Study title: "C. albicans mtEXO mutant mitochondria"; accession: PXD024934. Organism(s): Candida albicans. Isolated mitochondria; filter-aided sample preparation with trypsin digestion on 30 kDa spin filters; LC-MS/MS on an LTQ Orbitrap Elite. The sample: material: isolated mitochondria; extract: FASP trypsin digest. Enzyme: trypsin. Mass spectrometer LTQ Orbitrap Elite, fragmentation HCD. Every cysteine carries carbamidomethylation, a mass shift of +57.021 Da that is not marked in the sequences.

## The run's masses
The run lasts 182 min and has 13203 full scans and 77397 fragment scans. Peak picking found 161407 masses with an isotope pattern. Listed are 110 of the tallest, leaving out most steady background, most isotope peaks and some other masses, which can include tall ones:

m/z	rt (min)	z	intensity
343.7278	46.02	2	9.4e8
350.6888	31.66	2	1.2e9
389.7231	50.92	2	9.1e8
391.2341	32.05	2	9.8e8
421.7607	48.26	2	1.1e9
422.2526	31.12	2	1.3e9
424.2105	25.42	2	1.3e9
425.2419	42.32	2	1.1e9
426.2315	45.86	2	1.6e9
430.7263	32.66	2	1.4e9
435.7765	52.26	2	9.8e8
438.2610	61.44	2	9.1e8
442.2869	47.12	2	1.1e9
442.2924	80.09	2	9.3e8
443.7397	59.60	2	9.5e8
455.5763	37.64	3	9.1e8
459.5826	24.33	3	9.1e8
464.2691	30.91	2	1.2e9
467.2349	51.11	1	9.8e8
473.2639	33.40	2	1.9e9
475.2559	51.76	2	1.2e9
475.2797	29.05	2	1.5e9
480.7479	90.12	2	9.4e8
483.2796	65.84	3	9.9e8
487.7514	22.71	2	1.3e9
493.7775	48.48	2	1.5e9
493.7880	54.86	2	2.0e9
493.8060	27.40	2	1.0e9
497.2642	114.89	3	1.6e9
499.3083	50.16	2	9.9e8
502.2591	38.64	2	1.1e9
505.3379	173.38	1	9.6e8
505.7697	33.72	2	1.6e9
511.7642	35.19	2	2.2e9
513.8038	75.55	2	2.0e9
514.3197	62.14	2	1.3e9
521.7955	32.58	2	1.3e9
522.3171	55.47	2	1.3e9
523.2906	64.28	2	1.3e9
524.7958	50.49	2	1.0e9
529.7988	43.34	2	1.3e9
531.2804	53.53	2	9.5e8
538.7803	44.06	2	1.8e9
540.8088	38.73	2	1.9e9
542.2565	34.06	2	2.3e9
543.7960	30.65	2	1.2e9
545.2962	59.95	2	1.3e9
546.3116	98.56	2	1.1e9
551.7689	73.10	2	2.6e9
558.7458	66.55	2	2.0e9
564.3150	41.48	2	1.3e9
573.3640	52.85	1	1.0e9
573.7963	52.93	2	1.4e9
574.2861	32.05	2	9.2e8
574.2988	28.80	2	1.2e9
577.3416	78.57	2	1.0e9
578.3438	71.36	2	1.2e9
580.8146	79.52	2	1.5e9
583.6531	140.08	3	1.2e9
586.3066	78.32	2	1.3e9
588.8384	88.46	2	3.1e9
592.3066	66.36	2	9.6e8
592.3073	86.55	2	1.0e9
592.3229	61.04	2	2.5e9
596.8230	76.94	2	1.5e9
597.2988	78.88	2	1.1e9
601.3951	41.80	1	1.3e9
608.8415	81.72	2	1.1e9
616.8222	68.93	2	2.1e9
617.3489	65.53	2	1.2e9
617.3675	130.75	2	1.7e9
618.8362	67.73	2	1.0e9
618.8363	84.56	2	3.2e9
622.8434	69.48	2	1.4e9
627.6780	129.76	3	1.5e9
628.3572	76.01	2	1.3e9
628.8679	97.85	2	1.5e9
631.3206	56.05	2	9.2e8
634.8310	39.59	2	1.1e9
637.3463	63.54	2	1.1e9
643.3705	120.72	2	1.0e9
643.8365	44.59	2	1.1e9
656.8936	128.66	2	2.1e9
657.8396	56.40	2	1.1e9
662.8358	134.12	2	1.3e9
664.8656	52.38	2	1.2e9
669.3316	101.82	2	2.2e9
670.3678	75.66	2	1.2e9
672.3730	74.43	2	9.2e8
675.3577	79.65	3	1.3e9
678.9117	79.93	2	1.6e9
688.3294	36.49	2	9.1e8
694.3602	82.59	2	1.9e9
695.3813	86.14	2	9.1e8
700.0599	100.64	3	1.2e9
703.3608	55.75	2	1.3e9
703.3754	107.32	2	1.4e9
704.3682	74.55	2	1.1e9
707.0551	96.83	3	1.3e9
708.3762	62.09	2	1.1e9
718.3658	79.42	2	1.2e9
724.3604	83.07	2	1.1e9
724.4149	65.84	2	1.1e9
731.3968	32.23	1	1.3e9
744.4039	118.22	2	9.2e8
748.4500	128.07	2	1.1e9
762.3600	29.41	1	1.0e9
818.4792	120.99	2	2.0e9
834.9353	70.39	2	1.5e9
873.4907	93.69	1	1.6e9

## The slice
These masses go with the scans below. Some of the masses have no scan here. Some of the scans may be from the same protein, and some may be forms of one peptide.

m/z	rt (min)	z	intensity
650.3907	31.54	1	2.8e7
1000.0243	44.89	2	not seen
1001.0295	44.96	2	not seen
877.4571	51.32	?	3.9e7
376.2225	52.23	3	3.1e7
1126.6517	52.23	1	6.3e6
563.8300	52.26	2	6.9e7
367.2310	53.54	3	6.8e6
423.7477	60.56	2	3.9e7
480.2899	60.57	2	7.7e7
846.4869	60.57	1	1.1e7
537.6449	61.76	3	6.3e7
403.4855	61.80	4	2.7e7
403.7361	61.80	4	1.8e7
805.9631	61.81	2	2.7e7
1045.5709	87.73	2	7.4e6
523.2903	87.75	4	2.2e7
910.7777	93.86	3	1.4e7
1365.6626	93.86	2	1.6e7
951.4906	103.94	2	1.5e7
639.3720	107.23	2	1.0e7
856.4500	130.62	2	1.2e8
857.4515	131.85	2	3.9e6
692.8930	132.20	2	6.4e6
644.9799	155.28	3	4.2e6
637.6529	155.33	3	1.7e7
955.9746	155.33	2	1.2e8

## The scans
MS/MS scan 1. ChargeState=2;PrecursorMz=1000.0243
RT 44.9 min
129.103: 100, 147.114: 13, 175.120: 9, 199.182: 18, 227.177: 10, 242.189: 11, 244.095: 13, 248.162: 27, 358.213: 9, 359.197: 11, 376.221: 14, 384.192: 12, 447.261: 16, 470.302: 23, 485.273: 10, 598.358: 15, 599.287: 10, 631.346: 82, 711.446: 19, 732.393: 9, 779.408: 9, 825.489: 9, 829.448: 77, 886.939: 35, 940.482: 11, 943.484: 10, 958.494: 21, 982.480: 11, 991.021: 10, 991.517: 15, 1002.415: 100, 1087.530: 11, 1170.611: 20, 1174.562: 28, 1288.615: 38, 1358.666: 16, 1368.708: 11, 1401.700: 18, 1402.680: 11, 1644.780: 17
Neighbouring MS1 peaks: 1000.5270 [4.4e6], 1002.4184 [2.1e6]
Peak annotations: y1 147.114 | y2 248.162 | y3 376.221 | y4 447.261 | y6 631.346 | y7 732.393 | y8 829.448 | y9 958.494 | y10 1087.530 | y11 1174.562 | y12 1288.615 | y13 1401.700 | y15 1644.780 | y16²⁺ 886.939 | y17²⁺ 943.484 | b2 227.177 | b4 470.302 | b5 598.358 | b6 711.446 | b7 825.489 | b10 1170.611 | b12 1368.708 | y1-H2O 129.103 | y3-H2O 358.213 | y3-NH3 359.197 | y9-H2O 940.482 | a2 199.182 | prec-H2O²⁺ 991.021 | prec-NH3²⁺ 991.517 | int. LK 242.189 | int. DQ 244.095 | int. PSAQ 384.192 | int. LKDQ 485.273
Matches:
- ILKDQLNSEEPTPSAQTK: 99%

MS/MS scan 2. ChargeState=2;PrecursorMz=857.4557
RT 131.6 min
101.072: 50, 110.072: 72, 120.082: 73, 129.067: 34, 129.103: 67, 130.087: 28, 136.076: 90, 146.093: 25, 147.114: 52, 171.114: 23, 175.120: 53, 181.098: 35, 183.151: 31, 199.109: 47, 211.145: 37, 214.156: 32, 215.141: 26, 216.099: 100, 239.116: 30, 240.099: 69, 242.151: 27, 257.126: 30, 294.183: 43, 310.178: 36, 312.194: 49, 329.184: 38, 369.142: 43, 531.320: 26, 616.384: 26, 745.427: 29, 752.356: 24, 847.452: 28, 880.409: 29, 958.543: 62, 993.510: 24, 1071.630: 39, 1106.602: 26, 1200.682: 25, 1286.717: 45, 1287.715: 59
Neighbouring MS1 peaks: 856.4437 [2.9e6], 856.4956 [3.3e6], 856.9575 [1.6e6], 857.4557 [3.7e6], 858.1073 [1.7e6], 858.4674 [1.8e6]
Peak annotations: y1 147.114 | y2 310.178 | b2 257.126 | y1-H2O 129.103 | y1-NH3 130.087 | b2-H2O 239.116 | b2-NH3 240.099 | b3-NH3 369.142 | a1 101.072 | prec-H2O²⁺ 847.452 | imm. Y 136.076
Matches:
- QQEYGVQILTELYK isolated at M+2: 50%
- something unlisted: 50%

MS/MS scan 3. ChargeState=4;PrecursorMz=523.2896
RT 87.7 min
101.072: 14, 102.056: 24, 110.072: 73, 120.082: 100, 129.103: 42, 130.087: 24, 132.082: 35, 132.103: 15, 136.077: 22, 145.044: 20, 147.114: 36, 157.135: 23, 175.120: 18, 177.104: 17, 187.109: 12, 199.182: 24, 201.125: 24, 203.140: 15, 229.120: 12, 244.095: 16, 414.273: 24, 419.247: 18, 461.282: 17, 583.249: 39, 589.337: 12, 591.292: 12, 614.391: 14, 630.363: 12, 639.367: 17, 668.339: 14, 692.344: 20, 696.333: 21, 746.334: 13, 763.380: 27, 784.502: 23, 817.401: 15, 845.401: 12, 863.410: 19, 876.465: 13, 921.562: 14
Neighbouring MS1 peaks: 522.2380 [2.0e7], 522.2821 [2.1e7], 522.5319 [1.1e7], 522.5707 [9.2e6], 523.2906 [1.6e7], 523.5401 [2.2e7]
Peak annotations: y1 147.114 | y4 414.273 | y6 614.391 | y8 784.502 | y9 921.562 | y9²⁺ 461.282 | y12²⁺ 639.367 | b2 244.095 | y1-H2O 129.103 | y1-NH3 130.087 | y12-H2O²⁺ 630.363 | b5-H2O 583.249 | b6-H2O 696.333 | a1 102.056 | imm. H 110.072
Matches:
- ENNKDLVENIHAVSIGPLK: 90%

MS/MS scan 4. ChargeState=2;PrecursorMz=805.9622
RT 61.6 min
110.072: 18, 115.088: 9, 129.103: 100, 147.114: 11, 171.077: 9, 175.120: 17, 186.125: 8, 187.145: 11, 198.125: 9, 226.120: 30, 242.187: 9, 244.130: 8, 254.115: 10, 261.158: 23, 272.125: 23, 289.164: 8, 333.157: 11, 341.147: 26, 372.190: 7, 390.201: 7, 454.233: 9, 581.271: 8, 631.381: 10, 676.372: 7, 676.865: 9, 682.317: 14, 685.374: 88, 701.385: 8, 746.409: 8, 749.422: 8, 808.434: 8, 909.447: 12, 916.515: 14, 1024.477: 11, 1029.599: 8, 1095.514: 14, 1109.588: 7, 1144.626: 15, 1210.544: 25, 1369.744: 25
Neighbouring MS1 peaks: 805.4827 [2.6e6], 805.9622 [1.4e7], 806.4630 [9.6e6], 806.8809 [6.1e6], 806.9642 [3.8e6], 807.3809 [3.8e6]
Peak annotations: y1 147.114 | y2 261.158 | y3 390.201 | y5 631.381 | y6 746.409 | y8 916.515 | y9 1029.599 | y10 1144.626 | y12 1369.744 | y12²⁺ 685.374 | y13²⁺ 749.422 | b2 242.187 | y1-H2O 129.103 | y2-NH3 244.130 | y3-H2O 372.190 | y12-H2O²⁺ 676.372 | y12-NH3²⁺ 676.865 | int. PQD 341.147 | int. PQDL 454.233
Matches:
- LKPQDLGIDKIENK: 99%

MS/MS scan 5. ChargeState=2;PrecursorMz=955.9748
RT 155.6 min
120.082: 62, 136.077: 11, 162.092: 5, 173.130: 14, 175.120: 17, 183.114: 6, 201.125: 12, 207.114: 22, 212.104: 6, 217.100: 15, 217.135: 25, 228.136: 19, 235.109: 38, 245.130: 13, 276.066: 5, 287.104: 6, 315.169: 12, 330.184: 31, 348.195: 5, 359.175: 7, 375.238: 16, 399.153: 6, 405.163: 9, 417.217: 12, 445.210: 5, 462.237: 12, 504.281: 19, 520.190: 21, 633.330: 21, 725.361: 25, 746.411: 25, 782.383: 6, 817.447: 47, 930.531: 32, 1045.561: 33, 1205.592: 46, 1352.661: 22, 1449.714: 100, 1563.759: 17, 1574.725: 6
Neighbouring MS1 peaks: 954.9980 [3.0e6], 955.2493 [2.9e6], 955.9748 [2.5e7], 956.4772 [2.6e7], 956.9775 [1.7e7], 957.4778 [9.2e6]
Peak annotations: y1 175.120 | y3 375.238 | y4 504.281 | y5 633.330 | y6 746.411 | y7 817.447 | y8 930.531 | y9 1045.561 | y10 1205.592 | y11 1352.661 | y12 1449.714 | y12²⁺ 725.361 | y13 1563.759 | y13²⁺ 782.383 | b2 235.109 | b3 348.195 | b4 462.237 | b2-H2O 217.100 | b3-H2O 330.184 | b4-NH3 445.210 | a2 207.114 | int. SI-CO 173.130 | int. SI-H2O 183.114 | int. SI 201.125 | int. NP 212.104 | int. PF-CO 217.135 | int. IN 228.136 | int. PF 245.130 | int. CD 276.066 | int. SIN 315.169 | int. NPF 359.175 | int. PFC 405.163 | int. PFCD 520.190 | imm. F 120.082
Matches:
- FSINPFCDIALEESLR: 99%

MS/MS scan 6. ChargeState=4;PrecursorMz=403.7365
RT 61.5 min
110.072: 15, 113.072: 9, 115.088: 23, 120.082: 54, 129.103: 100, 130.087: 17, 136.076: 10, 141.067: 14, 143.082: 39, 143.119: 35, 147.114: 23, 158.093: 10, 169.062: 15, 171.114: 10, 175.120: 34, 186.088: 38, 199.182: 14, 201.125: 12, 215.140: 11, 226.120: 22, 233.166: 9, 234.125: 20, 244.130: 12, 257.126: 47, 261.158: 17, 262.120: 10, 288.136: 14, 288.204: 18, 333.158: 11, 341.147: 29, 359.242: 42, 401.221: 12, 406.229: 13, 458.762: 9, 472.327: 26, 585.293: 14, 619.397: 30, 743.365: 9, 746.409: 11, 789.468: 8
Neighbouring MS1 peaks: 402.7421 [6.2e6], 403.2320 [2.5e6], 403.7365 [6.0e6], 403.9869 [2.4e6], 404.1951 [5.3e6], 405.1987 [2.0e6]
Peak annotations: y1 147.114 | y2 261.158 | y6 746.409 | y8²⁺ 458.762 | y1-H2O 129.103 | y1-NH3 130.087 | y2-NH3 244.130
Matches:
- LKPQDLGIDKIENK isolated at M+1: 90%

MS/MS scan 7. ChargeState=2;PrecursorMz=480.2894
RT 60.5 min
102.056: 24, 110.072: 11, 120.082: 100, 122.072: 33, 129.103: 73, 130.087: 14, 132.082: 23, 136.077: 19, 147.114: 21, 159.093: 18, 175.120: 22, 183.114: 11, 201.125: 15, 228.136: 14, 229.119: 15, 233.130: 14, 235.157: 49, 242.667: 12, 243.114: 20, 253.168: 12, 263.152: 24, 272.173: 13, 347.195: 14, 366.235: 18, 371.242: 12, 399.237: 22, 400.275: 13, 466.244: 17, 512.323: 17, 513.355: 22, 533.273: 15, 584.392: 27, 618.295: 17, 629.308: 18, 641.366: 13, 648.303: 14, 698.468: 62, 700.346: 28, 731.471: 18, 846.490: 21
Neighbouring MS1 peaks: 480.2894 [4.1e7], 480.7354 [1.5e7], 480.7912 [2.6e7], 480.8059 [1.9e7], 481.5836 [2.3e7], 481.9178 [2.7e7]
Peak annotations: y1 175.120 | y2 272.173 | y3 400.275 | y4 513.355 | y5 584.392 | y6²⁺ 366.235 | y7 846.490 | b2 229.119 | a2 201.125 | imm. F 120.082
Matches:
- IDFAIKPR: 99%

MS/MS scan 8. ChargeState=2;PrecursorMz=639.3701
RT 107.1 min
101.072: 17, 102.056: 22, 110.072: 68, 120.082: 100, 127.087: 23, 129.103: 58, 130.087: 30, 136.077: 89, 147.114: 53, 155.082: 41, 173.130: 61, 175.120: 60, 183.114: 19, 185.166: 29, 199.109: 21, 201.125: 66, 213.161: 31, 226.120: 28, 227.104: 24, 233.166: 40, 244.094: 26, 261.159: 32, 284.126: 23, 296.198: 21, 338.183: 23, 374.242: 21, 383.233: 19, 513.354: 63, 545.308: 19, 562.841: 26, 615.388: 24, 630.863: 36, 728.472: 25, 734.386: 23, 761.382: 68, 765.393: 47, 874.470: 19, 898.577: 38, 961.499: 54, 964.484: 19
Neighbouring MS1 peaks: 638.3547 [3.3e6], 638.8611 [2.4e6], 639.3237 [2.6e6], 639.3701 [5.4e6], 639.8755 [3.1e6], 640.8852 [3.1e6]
Peak annotations: no ion series assigned
Matches: not identified

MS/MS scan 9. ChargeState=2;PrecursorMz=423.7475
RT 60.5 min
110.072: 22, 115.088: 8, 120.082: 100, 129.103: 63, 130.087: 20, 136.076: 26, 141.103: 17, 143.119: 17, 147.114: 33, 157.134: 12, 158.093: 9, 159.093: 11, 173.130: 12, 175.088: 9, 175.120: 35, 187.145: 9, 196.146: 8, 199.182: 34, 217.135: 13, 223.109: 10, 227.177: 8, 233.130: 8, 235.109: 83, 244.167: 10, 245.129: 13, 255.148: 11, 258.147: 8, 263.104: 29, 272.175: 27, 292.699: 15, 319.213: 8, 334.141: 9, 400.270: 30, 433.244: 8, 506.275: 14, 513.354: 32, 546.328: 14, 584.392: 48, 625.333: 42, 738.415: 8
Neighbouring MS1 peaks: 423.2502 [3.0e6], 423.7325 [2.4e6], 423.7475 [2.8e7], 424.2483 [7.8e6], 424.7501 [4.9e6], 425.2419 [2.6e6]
Compared with scan 7, this peptide measures about 113.08 Da lighter. The two peak together, so the shorter may have broken off the longer in the ion source. Shared peaks include scan 7's y1, y2, y3, y4 and y5.
Peak annotations: y1 175.120 | y2 272.175 | y3 400.270 | y4 513.354 | y5 584.392 | y5²⁺ 292.699 | b2 263.104 | b3 334.141 | y1-NH3 158.093 | y2-NH3 255.148 | a2 235.109 | imm. F 120.082
Matches:
- DFAIKPR: 98%

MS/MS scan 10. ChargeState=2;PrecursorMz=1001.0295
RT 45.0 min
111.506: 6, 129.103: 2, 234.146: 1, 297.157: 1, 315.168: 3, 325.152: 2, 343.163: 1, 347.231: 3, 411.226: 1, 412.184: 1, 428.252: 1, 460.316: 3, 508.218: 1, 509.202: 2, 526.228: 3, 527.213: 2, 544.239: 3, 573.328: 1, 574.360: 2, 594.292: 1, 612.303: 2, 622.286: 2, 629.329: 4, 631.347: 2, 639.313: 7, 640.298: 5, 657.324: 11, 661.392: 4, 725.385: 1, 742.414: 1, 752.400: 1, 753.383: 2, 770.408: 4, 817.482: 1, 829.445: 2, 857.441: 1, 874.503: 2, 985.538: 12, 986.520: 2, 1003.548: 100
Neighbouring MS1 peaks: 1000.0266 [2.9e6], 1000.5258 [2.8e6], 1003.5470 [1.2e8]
Peak annotations: y6 631.347 | y8 829.445 | y1-H2O 129.103
Matches:
- ILKDQLNSEEPTPSAQTK isolated at M+2: 60%
- QDSPTGIIDTIASQNIISK: 15%
- something unlisted: 25%
Different peptides fit this precursor.

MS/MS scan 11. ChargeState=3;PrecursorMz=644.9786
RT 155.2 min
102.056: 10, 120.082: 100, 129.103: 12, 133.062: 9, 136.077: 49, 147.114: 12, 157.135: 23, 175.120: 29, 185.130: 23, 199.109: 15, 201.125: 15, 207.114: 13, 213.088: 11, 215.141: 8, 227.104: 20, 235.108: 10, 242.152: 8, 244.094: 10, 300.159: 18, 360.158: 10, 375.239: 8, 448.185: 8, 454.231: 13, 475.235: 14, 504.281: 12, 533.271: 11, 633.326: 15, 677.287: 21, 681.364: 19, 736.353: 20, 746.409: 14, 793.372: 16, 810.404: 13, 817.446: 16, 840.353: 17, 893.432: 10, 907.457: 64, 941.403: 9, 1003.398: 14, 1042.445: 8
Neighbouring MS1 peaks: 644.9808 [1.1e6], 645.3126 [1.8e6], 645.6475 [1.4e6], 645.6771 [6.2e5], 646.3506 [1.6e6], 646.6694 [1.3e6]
Relative to scan 5, the neutral mass is about 21.98 Da heavier. The peaks in common include scan 5's b2, y1, y3, y4, y5, y6 and y7. Moved by the same mass, divided by the ion's charge: scan 5's y12²⁺ to 736.353, y13²⁺ to 793.372.
Peak annotations: y1 175.120 | y3 375.239 | y4 504.281 | y5 633.326 | y6 746.409 | y7 817.446 | y12²⁺ 736.353 | y13²⁺ 793.372 | y15²⁺ 893.432 | b2 235.108 | b8 1003.398 | a2 207.114 | imm. E 102.056 | imm. F 120.082
Matches:
- FSINPFCDIALEESLR plus a sodium ion in place of a proton (+21.982 Da), site not determined: 90%

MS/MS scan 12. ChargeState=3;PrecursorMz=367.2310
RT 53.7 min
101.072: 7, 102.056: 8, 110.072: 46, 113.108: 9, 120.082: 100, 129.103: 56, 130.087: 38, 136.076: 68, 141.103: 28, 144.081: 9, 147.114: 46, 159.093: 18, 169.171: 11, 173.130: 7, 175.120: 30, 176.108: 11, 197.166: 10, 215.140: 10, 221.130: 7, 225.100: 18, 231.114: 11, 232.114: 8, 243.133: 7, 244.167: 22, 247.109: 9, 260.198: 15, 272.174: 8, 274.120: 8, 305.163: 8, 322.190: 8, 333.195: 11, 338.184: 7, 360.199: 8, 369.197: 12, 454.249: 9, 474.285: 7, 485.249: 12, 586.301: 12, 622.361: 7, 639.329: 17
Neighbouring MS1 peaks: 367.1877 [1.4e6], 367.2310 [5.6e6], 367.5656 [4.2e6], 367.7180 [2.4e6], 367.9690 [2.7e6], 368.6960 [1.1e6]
Peak annotations: y1 147.114 | y2 260.198 | b2 243.133 | y1-H2O 129.103 | y1-NH3 130.087 | a2 215.140 | imm. E 102.056
Matches:
- IENKLEILK: 55%
- something unlisted: 45%

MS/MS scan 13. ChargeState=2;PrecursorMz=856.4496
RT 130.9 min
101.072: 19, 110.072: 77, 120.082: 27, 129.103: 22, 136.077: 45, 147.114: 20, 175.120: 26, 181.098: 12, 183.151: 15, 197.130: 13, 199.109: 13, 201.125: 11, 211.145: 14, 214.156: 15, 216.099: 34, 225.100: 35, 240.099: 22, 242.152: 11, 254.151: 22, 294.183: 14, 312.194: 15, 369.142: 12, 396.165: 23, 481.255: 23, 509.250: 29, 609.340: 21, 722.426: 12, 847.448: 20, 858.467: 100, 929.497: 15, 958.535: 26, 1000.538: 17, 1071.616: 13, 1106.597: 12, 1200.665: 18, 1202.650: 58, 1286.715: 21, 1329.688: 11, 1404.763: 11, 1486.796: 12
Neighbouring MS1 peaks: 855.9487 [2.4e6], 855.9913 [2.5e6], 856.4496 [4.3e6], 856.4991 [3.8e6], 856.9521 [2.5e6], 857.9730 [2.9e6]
Peak annotations: y1 147.114 | y1-H2O 129.103 | b2-NH3 240.099 | b3-NH3 369.142 | a1 101.072 | prec-H2O²⁺ 847.448 | imm. Y 136.077
Matches:
- QQEYGVQILTELYK: 60%
- HSGNIPLDEIFEIAR isolated at M+1: 20%
- something unlisted: 20%
Different peptides fit this precursor.
Likely co-fragmented peptide: LPTLSQINVEGISALR (2+, m/z 855.99): y1 175.120 | b2 211.145 | b3 312.194 | y9 958.535 | y10 1071.616 | y12 1286.715

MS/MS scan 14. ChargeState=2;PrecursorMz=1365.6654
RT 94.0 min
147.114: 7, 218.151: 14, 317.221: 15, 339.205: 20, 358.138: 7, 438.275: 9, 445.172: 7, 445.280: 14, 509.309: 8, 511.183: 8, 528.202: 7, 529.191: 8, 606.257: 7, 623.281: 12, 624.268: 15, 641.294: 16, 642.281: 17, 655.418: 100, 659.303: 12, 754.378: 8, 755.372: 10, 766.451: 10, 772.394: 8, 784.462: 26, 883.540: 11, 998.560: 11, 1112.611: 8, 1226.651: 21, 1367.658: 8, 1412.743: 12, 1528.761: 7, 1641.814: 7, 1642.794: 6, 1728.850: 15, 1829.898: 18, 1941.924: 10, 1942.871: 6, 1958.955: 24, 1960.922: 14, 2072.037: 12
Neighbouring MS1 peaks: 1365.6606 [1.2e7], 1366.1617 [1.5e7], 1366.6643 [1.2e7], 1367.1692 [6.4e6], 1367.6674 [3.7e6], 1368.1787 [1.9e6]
Peak annotations: y1 147.114 | y2 218.151 | y3 317.221 | y4 445.280 | y6 655.418 | y7 784.462 | y8 883.540 | y9 998.560 | y10 1112.611 | y11 1226.651 | y13 1412.743 | y15 1641.814 | y16 1728.850 | y17 1829.898 | y18 1958.955 | y19 2072.037 | b4 358.138 | b5 445.172 | b7 659.303 | b8 772.394 | y7-H2O 766.451 | y18-NH3 1941.924 | b6-NH3 529.191 | b7-H2O 641.294 | b7-NH3 642.281 | b8-H2O 754.378 | int. PLQ 339.205 | int. PLQV 438.275 | int. PLQVA 509.309
Matches:
- GADNSTLIETSNDSVNNDVEPLQVAK: 99%

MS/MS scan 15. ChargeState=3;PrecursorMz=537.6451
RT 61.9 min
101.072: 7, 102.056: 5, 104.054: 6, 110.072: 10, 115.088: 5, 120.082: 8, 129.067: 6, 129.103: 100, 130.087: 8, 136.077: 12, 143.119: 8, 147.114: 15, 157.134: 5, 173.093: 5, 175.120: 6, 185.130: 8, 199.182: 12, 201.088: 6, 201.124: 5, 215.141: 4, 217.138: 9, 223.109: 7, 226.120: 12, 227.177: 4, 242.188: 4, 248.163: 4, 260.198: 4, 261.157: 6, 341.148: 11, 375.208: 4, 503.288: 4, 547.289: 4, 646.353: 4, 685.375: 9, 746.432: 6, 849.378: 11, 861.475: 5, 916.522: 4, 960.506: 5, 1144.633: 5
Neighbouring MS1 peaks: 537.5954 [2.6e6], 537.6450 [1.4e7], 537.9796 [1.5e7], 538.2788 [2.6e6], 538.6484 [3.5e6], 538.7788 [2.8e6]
Same neutral mass as scan 4, in a different charge state and at about the same time. The peaks in common include that scan's b2, y1, y2, y8, y10 and y12²⁺.
Peak annotations: y1 147.114 | y2 261.157 | y4 503.288 | y8 916.522 | y10 1144.633 | y12²⁺ 685.375 | b2 242.188 | y1-H2O 129.103 | y1-NH3 130.087 | imm. Q 101.072 | imm. E 102.056
Matches:
- LKPQDLGIDKIENK: 90%

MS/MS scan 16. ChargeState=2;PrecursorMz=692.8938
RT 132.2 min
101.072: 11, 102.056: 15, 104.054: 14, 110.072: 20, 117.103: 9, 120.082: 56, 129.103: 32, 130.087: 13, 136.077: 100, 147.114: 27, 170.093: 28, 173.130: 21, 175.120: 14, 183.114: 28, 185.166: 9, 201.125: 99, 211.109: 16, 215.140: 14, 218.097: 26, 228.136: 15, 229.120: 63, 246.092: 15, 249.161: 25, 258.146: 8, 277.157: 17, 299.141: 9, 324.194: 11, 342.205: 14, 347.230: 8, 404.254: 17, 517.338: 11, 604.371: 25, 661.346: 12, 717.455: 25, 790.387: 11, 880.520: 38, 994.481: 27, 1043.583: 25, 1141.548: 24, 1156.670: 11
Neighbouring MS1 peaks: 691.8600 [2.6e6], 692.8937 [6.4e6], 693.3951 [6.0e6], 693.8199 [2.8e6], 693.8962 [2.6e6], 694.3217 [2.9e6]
Peak annotations: y1 147.114 | y3 347.230 | y4 404.254 | y5 517.338 | y6 604.371 | y7 717.455 | y8 880.520 | y9 1043.583 | y10 1156.670 | b2 229.120 | b3 342.205 | y1-H2O 129.103 | y1-NH3 130.087 | b2-H2O 211.109 | b3-H2O 324.194 | a1 102.056 | a2 201.125 | int. LY-CO 249.161 | int. SLG 258.146 | int. LY 277.157 | imm. Y 136.077
Matches:
- EVLYYLSLGSLK: 99%

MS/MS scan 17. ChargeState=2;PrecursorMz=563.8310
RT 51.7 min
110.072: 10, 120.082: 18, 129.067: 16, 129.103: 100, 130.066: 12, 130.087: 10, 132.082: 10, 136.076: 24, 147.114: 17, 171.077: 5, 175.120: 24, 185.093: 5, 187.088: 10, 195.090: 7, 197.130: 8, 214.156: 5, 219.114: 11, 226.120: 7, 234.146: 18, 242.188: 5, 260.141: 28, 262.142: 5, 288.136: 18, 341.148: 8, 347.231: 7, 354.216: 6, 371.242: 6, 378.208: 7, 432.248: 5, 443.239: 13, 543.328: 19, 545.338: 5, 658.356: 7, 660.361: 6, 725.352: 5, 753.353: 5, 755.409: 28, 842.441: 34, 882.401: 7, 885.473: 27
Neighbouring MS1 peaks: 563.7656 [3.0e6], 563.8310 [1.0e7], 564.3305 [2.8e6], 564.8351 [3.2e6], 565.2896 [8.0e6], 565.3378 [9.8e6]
Relative to scan 4, the neutral mass is about 484.26 Da lighter. The peaks in common include that scan's b2 and y1. Shifted by that mass, divided by the ion's charge: scan 4's y6 to 262.142 (y2 here), y8 to 432.248 (y4 here), y10 to 660.361 (y6 here), y12 to 885.473 (y8 here), y12²⁺ to 443.239 (y8²⁺ here).
Peak annotations: y1 147.114 | y2 262.142 | y4 432.248 | y6 660.361 | y8 885.473 | y8²⁺ 443.239 | b2 242.188 | y1-H2O 129.103 | y1-NH3 130.087
Matches:
- LKPQDLGIDK: 99%

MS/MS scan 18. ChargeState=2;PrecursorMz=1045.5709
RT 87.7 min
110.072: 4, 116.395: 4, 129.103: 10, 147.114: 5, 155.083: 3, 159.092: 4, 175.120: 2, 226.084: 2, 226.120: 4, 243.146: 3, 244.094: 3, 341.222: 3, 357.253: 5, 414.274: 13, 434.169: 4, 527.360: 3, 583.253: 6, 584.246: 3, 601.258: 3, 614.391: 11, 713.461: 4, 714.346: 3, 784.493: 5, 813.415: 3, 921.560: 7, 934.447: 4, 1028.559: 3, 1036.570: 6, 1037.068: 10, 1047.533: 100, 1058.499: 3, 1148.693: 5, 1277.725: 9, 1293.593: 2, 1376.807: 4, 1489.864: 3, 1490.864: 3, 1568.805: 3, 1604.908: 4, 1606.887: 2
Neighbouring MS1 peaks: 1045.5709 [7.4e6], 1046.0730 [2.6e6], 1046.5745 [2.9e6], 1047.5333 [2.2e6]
The same neutral mass as scan 3, at another charge and at about the same time. Shared peaks include that scan's b2, y1, y4, y6, y8 and y9.
Peak annotations: y1 147.114 | y3 357.253 | y4 414.274 | y5 527.360 | y6 614.391 | y7 713.461 | y8 784.493 | y9 921.560 | y11 1148.693 | y12 1277.725 | y13 1376.807 | y14 1489.864 | y15 1604.908 | b2 244.094 | b5 601.258 | b6 714.346 | b7 813.415 | y1-H2O 129.103 | b2-H2O 226.084 | b5-H2O 583.253 | prec-H2O²⁺ 1036.570 | prec-NH3²⁺ 1037.068 | int. GP 155.083 | int. NK 243.146 | imm. H 110.072 | y14+i 1490.864
Matches:
- ENNKDLVENIHAVSIGPLK: 99%

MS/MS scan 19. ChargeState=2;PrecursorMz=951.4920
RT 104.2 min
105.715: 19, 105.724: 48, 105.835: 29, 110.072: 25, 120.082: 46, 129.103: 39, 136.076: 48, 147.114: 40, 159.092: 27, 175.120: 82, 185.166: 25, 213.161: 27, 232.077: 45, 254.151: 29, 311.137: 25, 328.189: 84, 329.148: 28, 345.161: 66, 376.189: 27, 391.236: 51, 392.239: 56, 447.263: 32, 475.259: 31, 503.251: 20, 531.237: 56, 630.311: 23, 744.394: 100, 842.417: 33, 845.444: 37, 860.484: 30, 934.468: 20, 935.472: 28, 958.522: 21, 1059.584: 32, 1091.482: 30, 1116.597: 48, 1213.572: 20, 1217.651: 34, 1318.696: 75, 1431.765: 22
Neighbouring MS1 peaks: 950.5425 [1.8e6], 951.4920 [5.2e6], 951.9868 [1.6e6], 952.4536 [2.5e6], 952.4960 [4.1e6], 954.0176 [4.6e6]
Peak annotations: y1 175.120 | y7 842.417 | y10 1213.572 | imm. Y 136.076
Matches:
- YVEALLEIEPENQQAR: 45%
- something unlisted: 55%

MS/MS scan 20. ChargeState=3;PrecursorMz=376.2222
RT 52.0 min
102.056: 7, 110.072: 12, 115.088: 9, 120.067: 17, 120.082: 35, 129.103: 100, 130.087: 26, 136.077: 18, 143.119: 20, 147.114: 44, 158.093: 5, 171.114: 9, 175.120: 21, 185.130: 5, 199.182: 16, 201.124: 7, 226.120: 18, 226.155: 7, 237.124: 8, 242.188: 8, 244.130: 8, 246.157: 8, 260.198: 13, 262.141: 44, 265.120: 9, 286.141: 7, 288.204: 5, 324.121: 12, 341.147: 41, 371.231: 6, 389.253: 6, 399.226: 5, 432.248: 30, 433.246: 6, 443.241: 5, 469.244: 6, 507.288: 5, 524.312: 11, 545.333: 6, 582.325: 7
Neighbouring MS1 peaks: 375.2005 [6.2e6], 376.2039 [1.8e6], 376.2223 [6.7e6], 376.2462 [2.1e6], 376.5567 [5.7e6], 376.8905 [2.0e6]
The same neutral mass as scan 17, at another charge and at about the same time. Shared peaks include that scan's b2, y1, y2, y4 and y8²⁺.
Peak annotations: y1 147.114 | y2 262.141 | y4 432.248 | y5 545.333 | y8²⁺ 443.241 | y9²⁺ 507.288 | b2 242.188 | b5 582.325 | y1-H2O 129.103 | y1-NH3 130.087 | y2-H2O 244.130 | int. DLG 286.141 | int. PQD 341.147 | int. DLGI 399.226 | int. KPQD 469.244
Matches:
- LKPQDLGIDK: 99%

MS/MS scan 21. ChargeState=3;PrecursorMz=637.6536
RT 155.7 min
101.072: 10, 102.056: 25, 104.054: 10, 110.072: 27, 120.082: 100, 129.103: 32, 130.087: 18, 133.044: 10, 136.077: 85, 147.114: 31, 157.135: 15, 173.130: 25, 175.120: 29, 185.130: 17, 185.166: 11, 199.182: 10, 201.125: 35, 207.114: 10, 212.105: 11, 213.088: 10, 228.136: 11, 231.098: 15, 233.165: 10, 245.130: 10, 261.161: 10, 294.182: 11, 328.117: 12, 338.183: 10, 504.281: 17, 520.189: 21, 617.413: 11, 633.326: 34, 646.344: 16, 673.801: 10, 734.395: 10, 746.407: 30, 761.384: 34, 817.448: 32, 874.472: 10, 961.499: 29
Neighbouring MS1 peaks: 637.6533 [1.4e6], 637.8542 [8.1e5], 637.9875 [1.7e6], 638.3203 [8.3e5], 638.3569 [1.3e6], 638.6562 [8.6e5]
Same neutral mass as scan 5, at another charge and at about the same time. The peaks in common include scan 5's y1, y4, y5, y6 and y7.
Peak annotations: y1 175.120 | y4 504.281 | y5 633.326 | y6 746.407 | y7 817.448 | a2 207.114 | int. PFCD 520.189 | imm. E 102.056 | imm. F 120.082 | imm. C(cam) 133.044
Matches:
- FSINPFCDIALEESLR: 90%

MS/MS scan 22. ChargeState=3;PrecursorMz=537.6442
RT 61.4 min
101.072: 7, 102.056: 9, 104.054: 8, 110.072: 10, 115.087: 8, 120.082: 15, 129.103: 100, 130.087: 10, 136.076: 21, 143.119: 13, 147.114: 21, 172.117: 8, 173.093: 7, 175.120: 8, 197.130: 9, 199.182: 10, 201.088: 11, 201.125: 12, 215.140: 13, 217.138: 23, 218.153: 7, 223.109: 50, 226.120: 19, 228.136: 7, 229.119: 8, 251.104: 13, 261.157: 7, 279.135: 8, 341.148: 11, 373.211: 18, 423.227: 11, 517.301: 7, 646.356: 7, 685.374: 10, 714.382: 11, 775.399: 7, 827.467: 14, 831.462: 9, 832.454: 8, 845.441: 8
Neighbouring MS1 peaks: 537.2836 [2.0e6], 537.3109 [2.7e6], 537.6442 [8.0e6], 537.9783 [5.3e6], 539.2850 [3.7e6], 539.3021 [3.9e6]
The same neutral mass as scan 4, in a different charge state and at about the same time. Shared peaks include that scan's y1, y2 and y12²⁺.
Peak annotations: y1 147.114 | y2 261.157 | y12²⁺ 685.374 | y1-H2O 129.103 | y1-NH3 130.087 | imm. Q 101.072 | imm. E 102.056
Matches:
- LKPQDLGIDKIENK: 60%
- something unlisted: 40%

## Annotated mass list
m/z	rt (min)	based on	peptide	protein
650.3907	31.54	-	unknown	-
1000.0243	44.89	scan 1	ILKDQLNSEEPTPSAQTK	FIS1
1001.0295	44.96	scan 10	ILKDQLNSEEPTPSAQTK isolated at M+2 (uncertain)	FIS1, if the peptide is right
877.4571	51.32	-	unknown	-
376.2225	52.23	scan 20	LKPQDLGIDK	Probable electron transfer flavoprotein subunit beta (A0A1D8PTZ6)
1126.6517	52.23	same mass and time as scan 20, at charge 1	LKPQDLGIDK	Probable electron transfer flavoprotein subunit beta (A0A1D8PTZ6)
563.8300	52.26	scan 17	LKPQDLGIDK	Probable electron transfer flavoprotein subunit beta (A0A1D8PTZ6)
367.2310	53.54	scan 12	IENKLEILK (uncertain)	Probable electron transfer flavoprotein subunit beta (A0A1D8PTZ6), if the peptide is right
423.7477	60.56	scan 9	DFAIKPR	Probable electron transfer flavoprotein subunit beta (A0A1D8PTZ6)
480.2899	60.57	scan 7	IDFAIKPR	Probable electron transfer flavoprotein subunit beta (A0A1D8PTZ6)
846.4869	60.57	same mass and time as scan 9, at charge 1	DFAIKPR	Probable electron transfer flavoprotein subunit beta (A0A1D8PTZ6)
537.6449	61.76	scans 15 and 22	LKPQDLGIDKIENK	Probable electron transfer flavoprotein subunit beta (A0A1D8PTZ6)
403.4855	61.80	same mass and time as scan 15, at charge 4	LKPQDLGIDKIENK	Probable electron transfer flavoprotein subunit beta (A0A1D8PTZ6)
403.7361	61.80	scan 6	LKPQDLGIDKIENK isolated at M+1	Probable electron transfer flavoprotein subunit beta (A0A1D8PTZ6)
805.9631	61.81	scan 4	LKPQDLGIDKIENK	Probable electron transfer flavoprotein subunit beta (A0A1D8PTZ6)
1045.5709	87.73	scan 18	ENNKDLVENIHAVSIGPLK	Probable electron transfer flavoprotein subunit beta (A0A1D8PTZ6)
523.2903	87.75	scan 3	ENNKDLVENIHAVSIGPLK	Probable electron transfer flavoprotein subunit beta (A0A1D8PTZ6)
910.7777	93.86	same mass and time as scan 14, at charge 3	GADNSTLIETSNDSVNNDVEPLQVAK	Probable electron transfer flavoprotein subunit beta (A0A1D8PTZ6)
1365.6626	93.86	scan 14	GADNSTLIETSNDSVNNDVEPLQVAK	Probable electron transfer flavoprotein subunit beta (A0A1D8PTZ6)
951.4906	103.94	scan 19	YVEALLEIEPENQQAR (only a guess)	FIS1, if the peptide is right
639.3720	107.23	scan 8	unknown	-
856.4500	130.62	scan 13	QQEYGVQILTELYK (uncertain)	FIS1, if the peptide is right
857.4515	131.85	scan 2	QQEYGVQILTELYK isolated at M+2 (uncertain)	FIS1, if the peptide is right
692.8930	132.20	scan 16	EVLYYLSLGSLK	FIS1
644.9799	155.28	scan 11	FSINPFCDIALEESLR with a sodium ion in place of a proton (+21.982 Da) (unlocalised)	Probable electron transfer flavoprotein subunit beta (A0A1D8PTZ6)
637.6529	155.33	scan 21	FSINPFCDIALEESLR	Probable electron transfer flavoprotein subunit beta (A0A1D8PTZ6)
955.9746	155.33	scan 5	FSINPFCDIALEESLR	Probable electron transfer flavoprotein subunit beta (A0A1D8PTZ6)

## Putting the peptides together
- Scans 1 and 16: 2 peptides of Mitochondrial fission 1 protein (FIS1, Q5AFF7). These scans cover residues 24-41 and 77-88 of its 154 residues. Scans 2, 10, 13 and 19 may belong here too.
- Scans 3, 4, 5, 6, 7, 9, 11, 14, 15, 17, 18, 20 and 21: 7 peptides of Probable electron transfer flavoprotein subunit beta (CAALFM_CR09510CA, A0A1D8PTZ6). These scans cover residues 15-22, 37-52, 55-73, 85-110 and 219-232 of its 266 residues. Scans 12 and 22 may belong here too.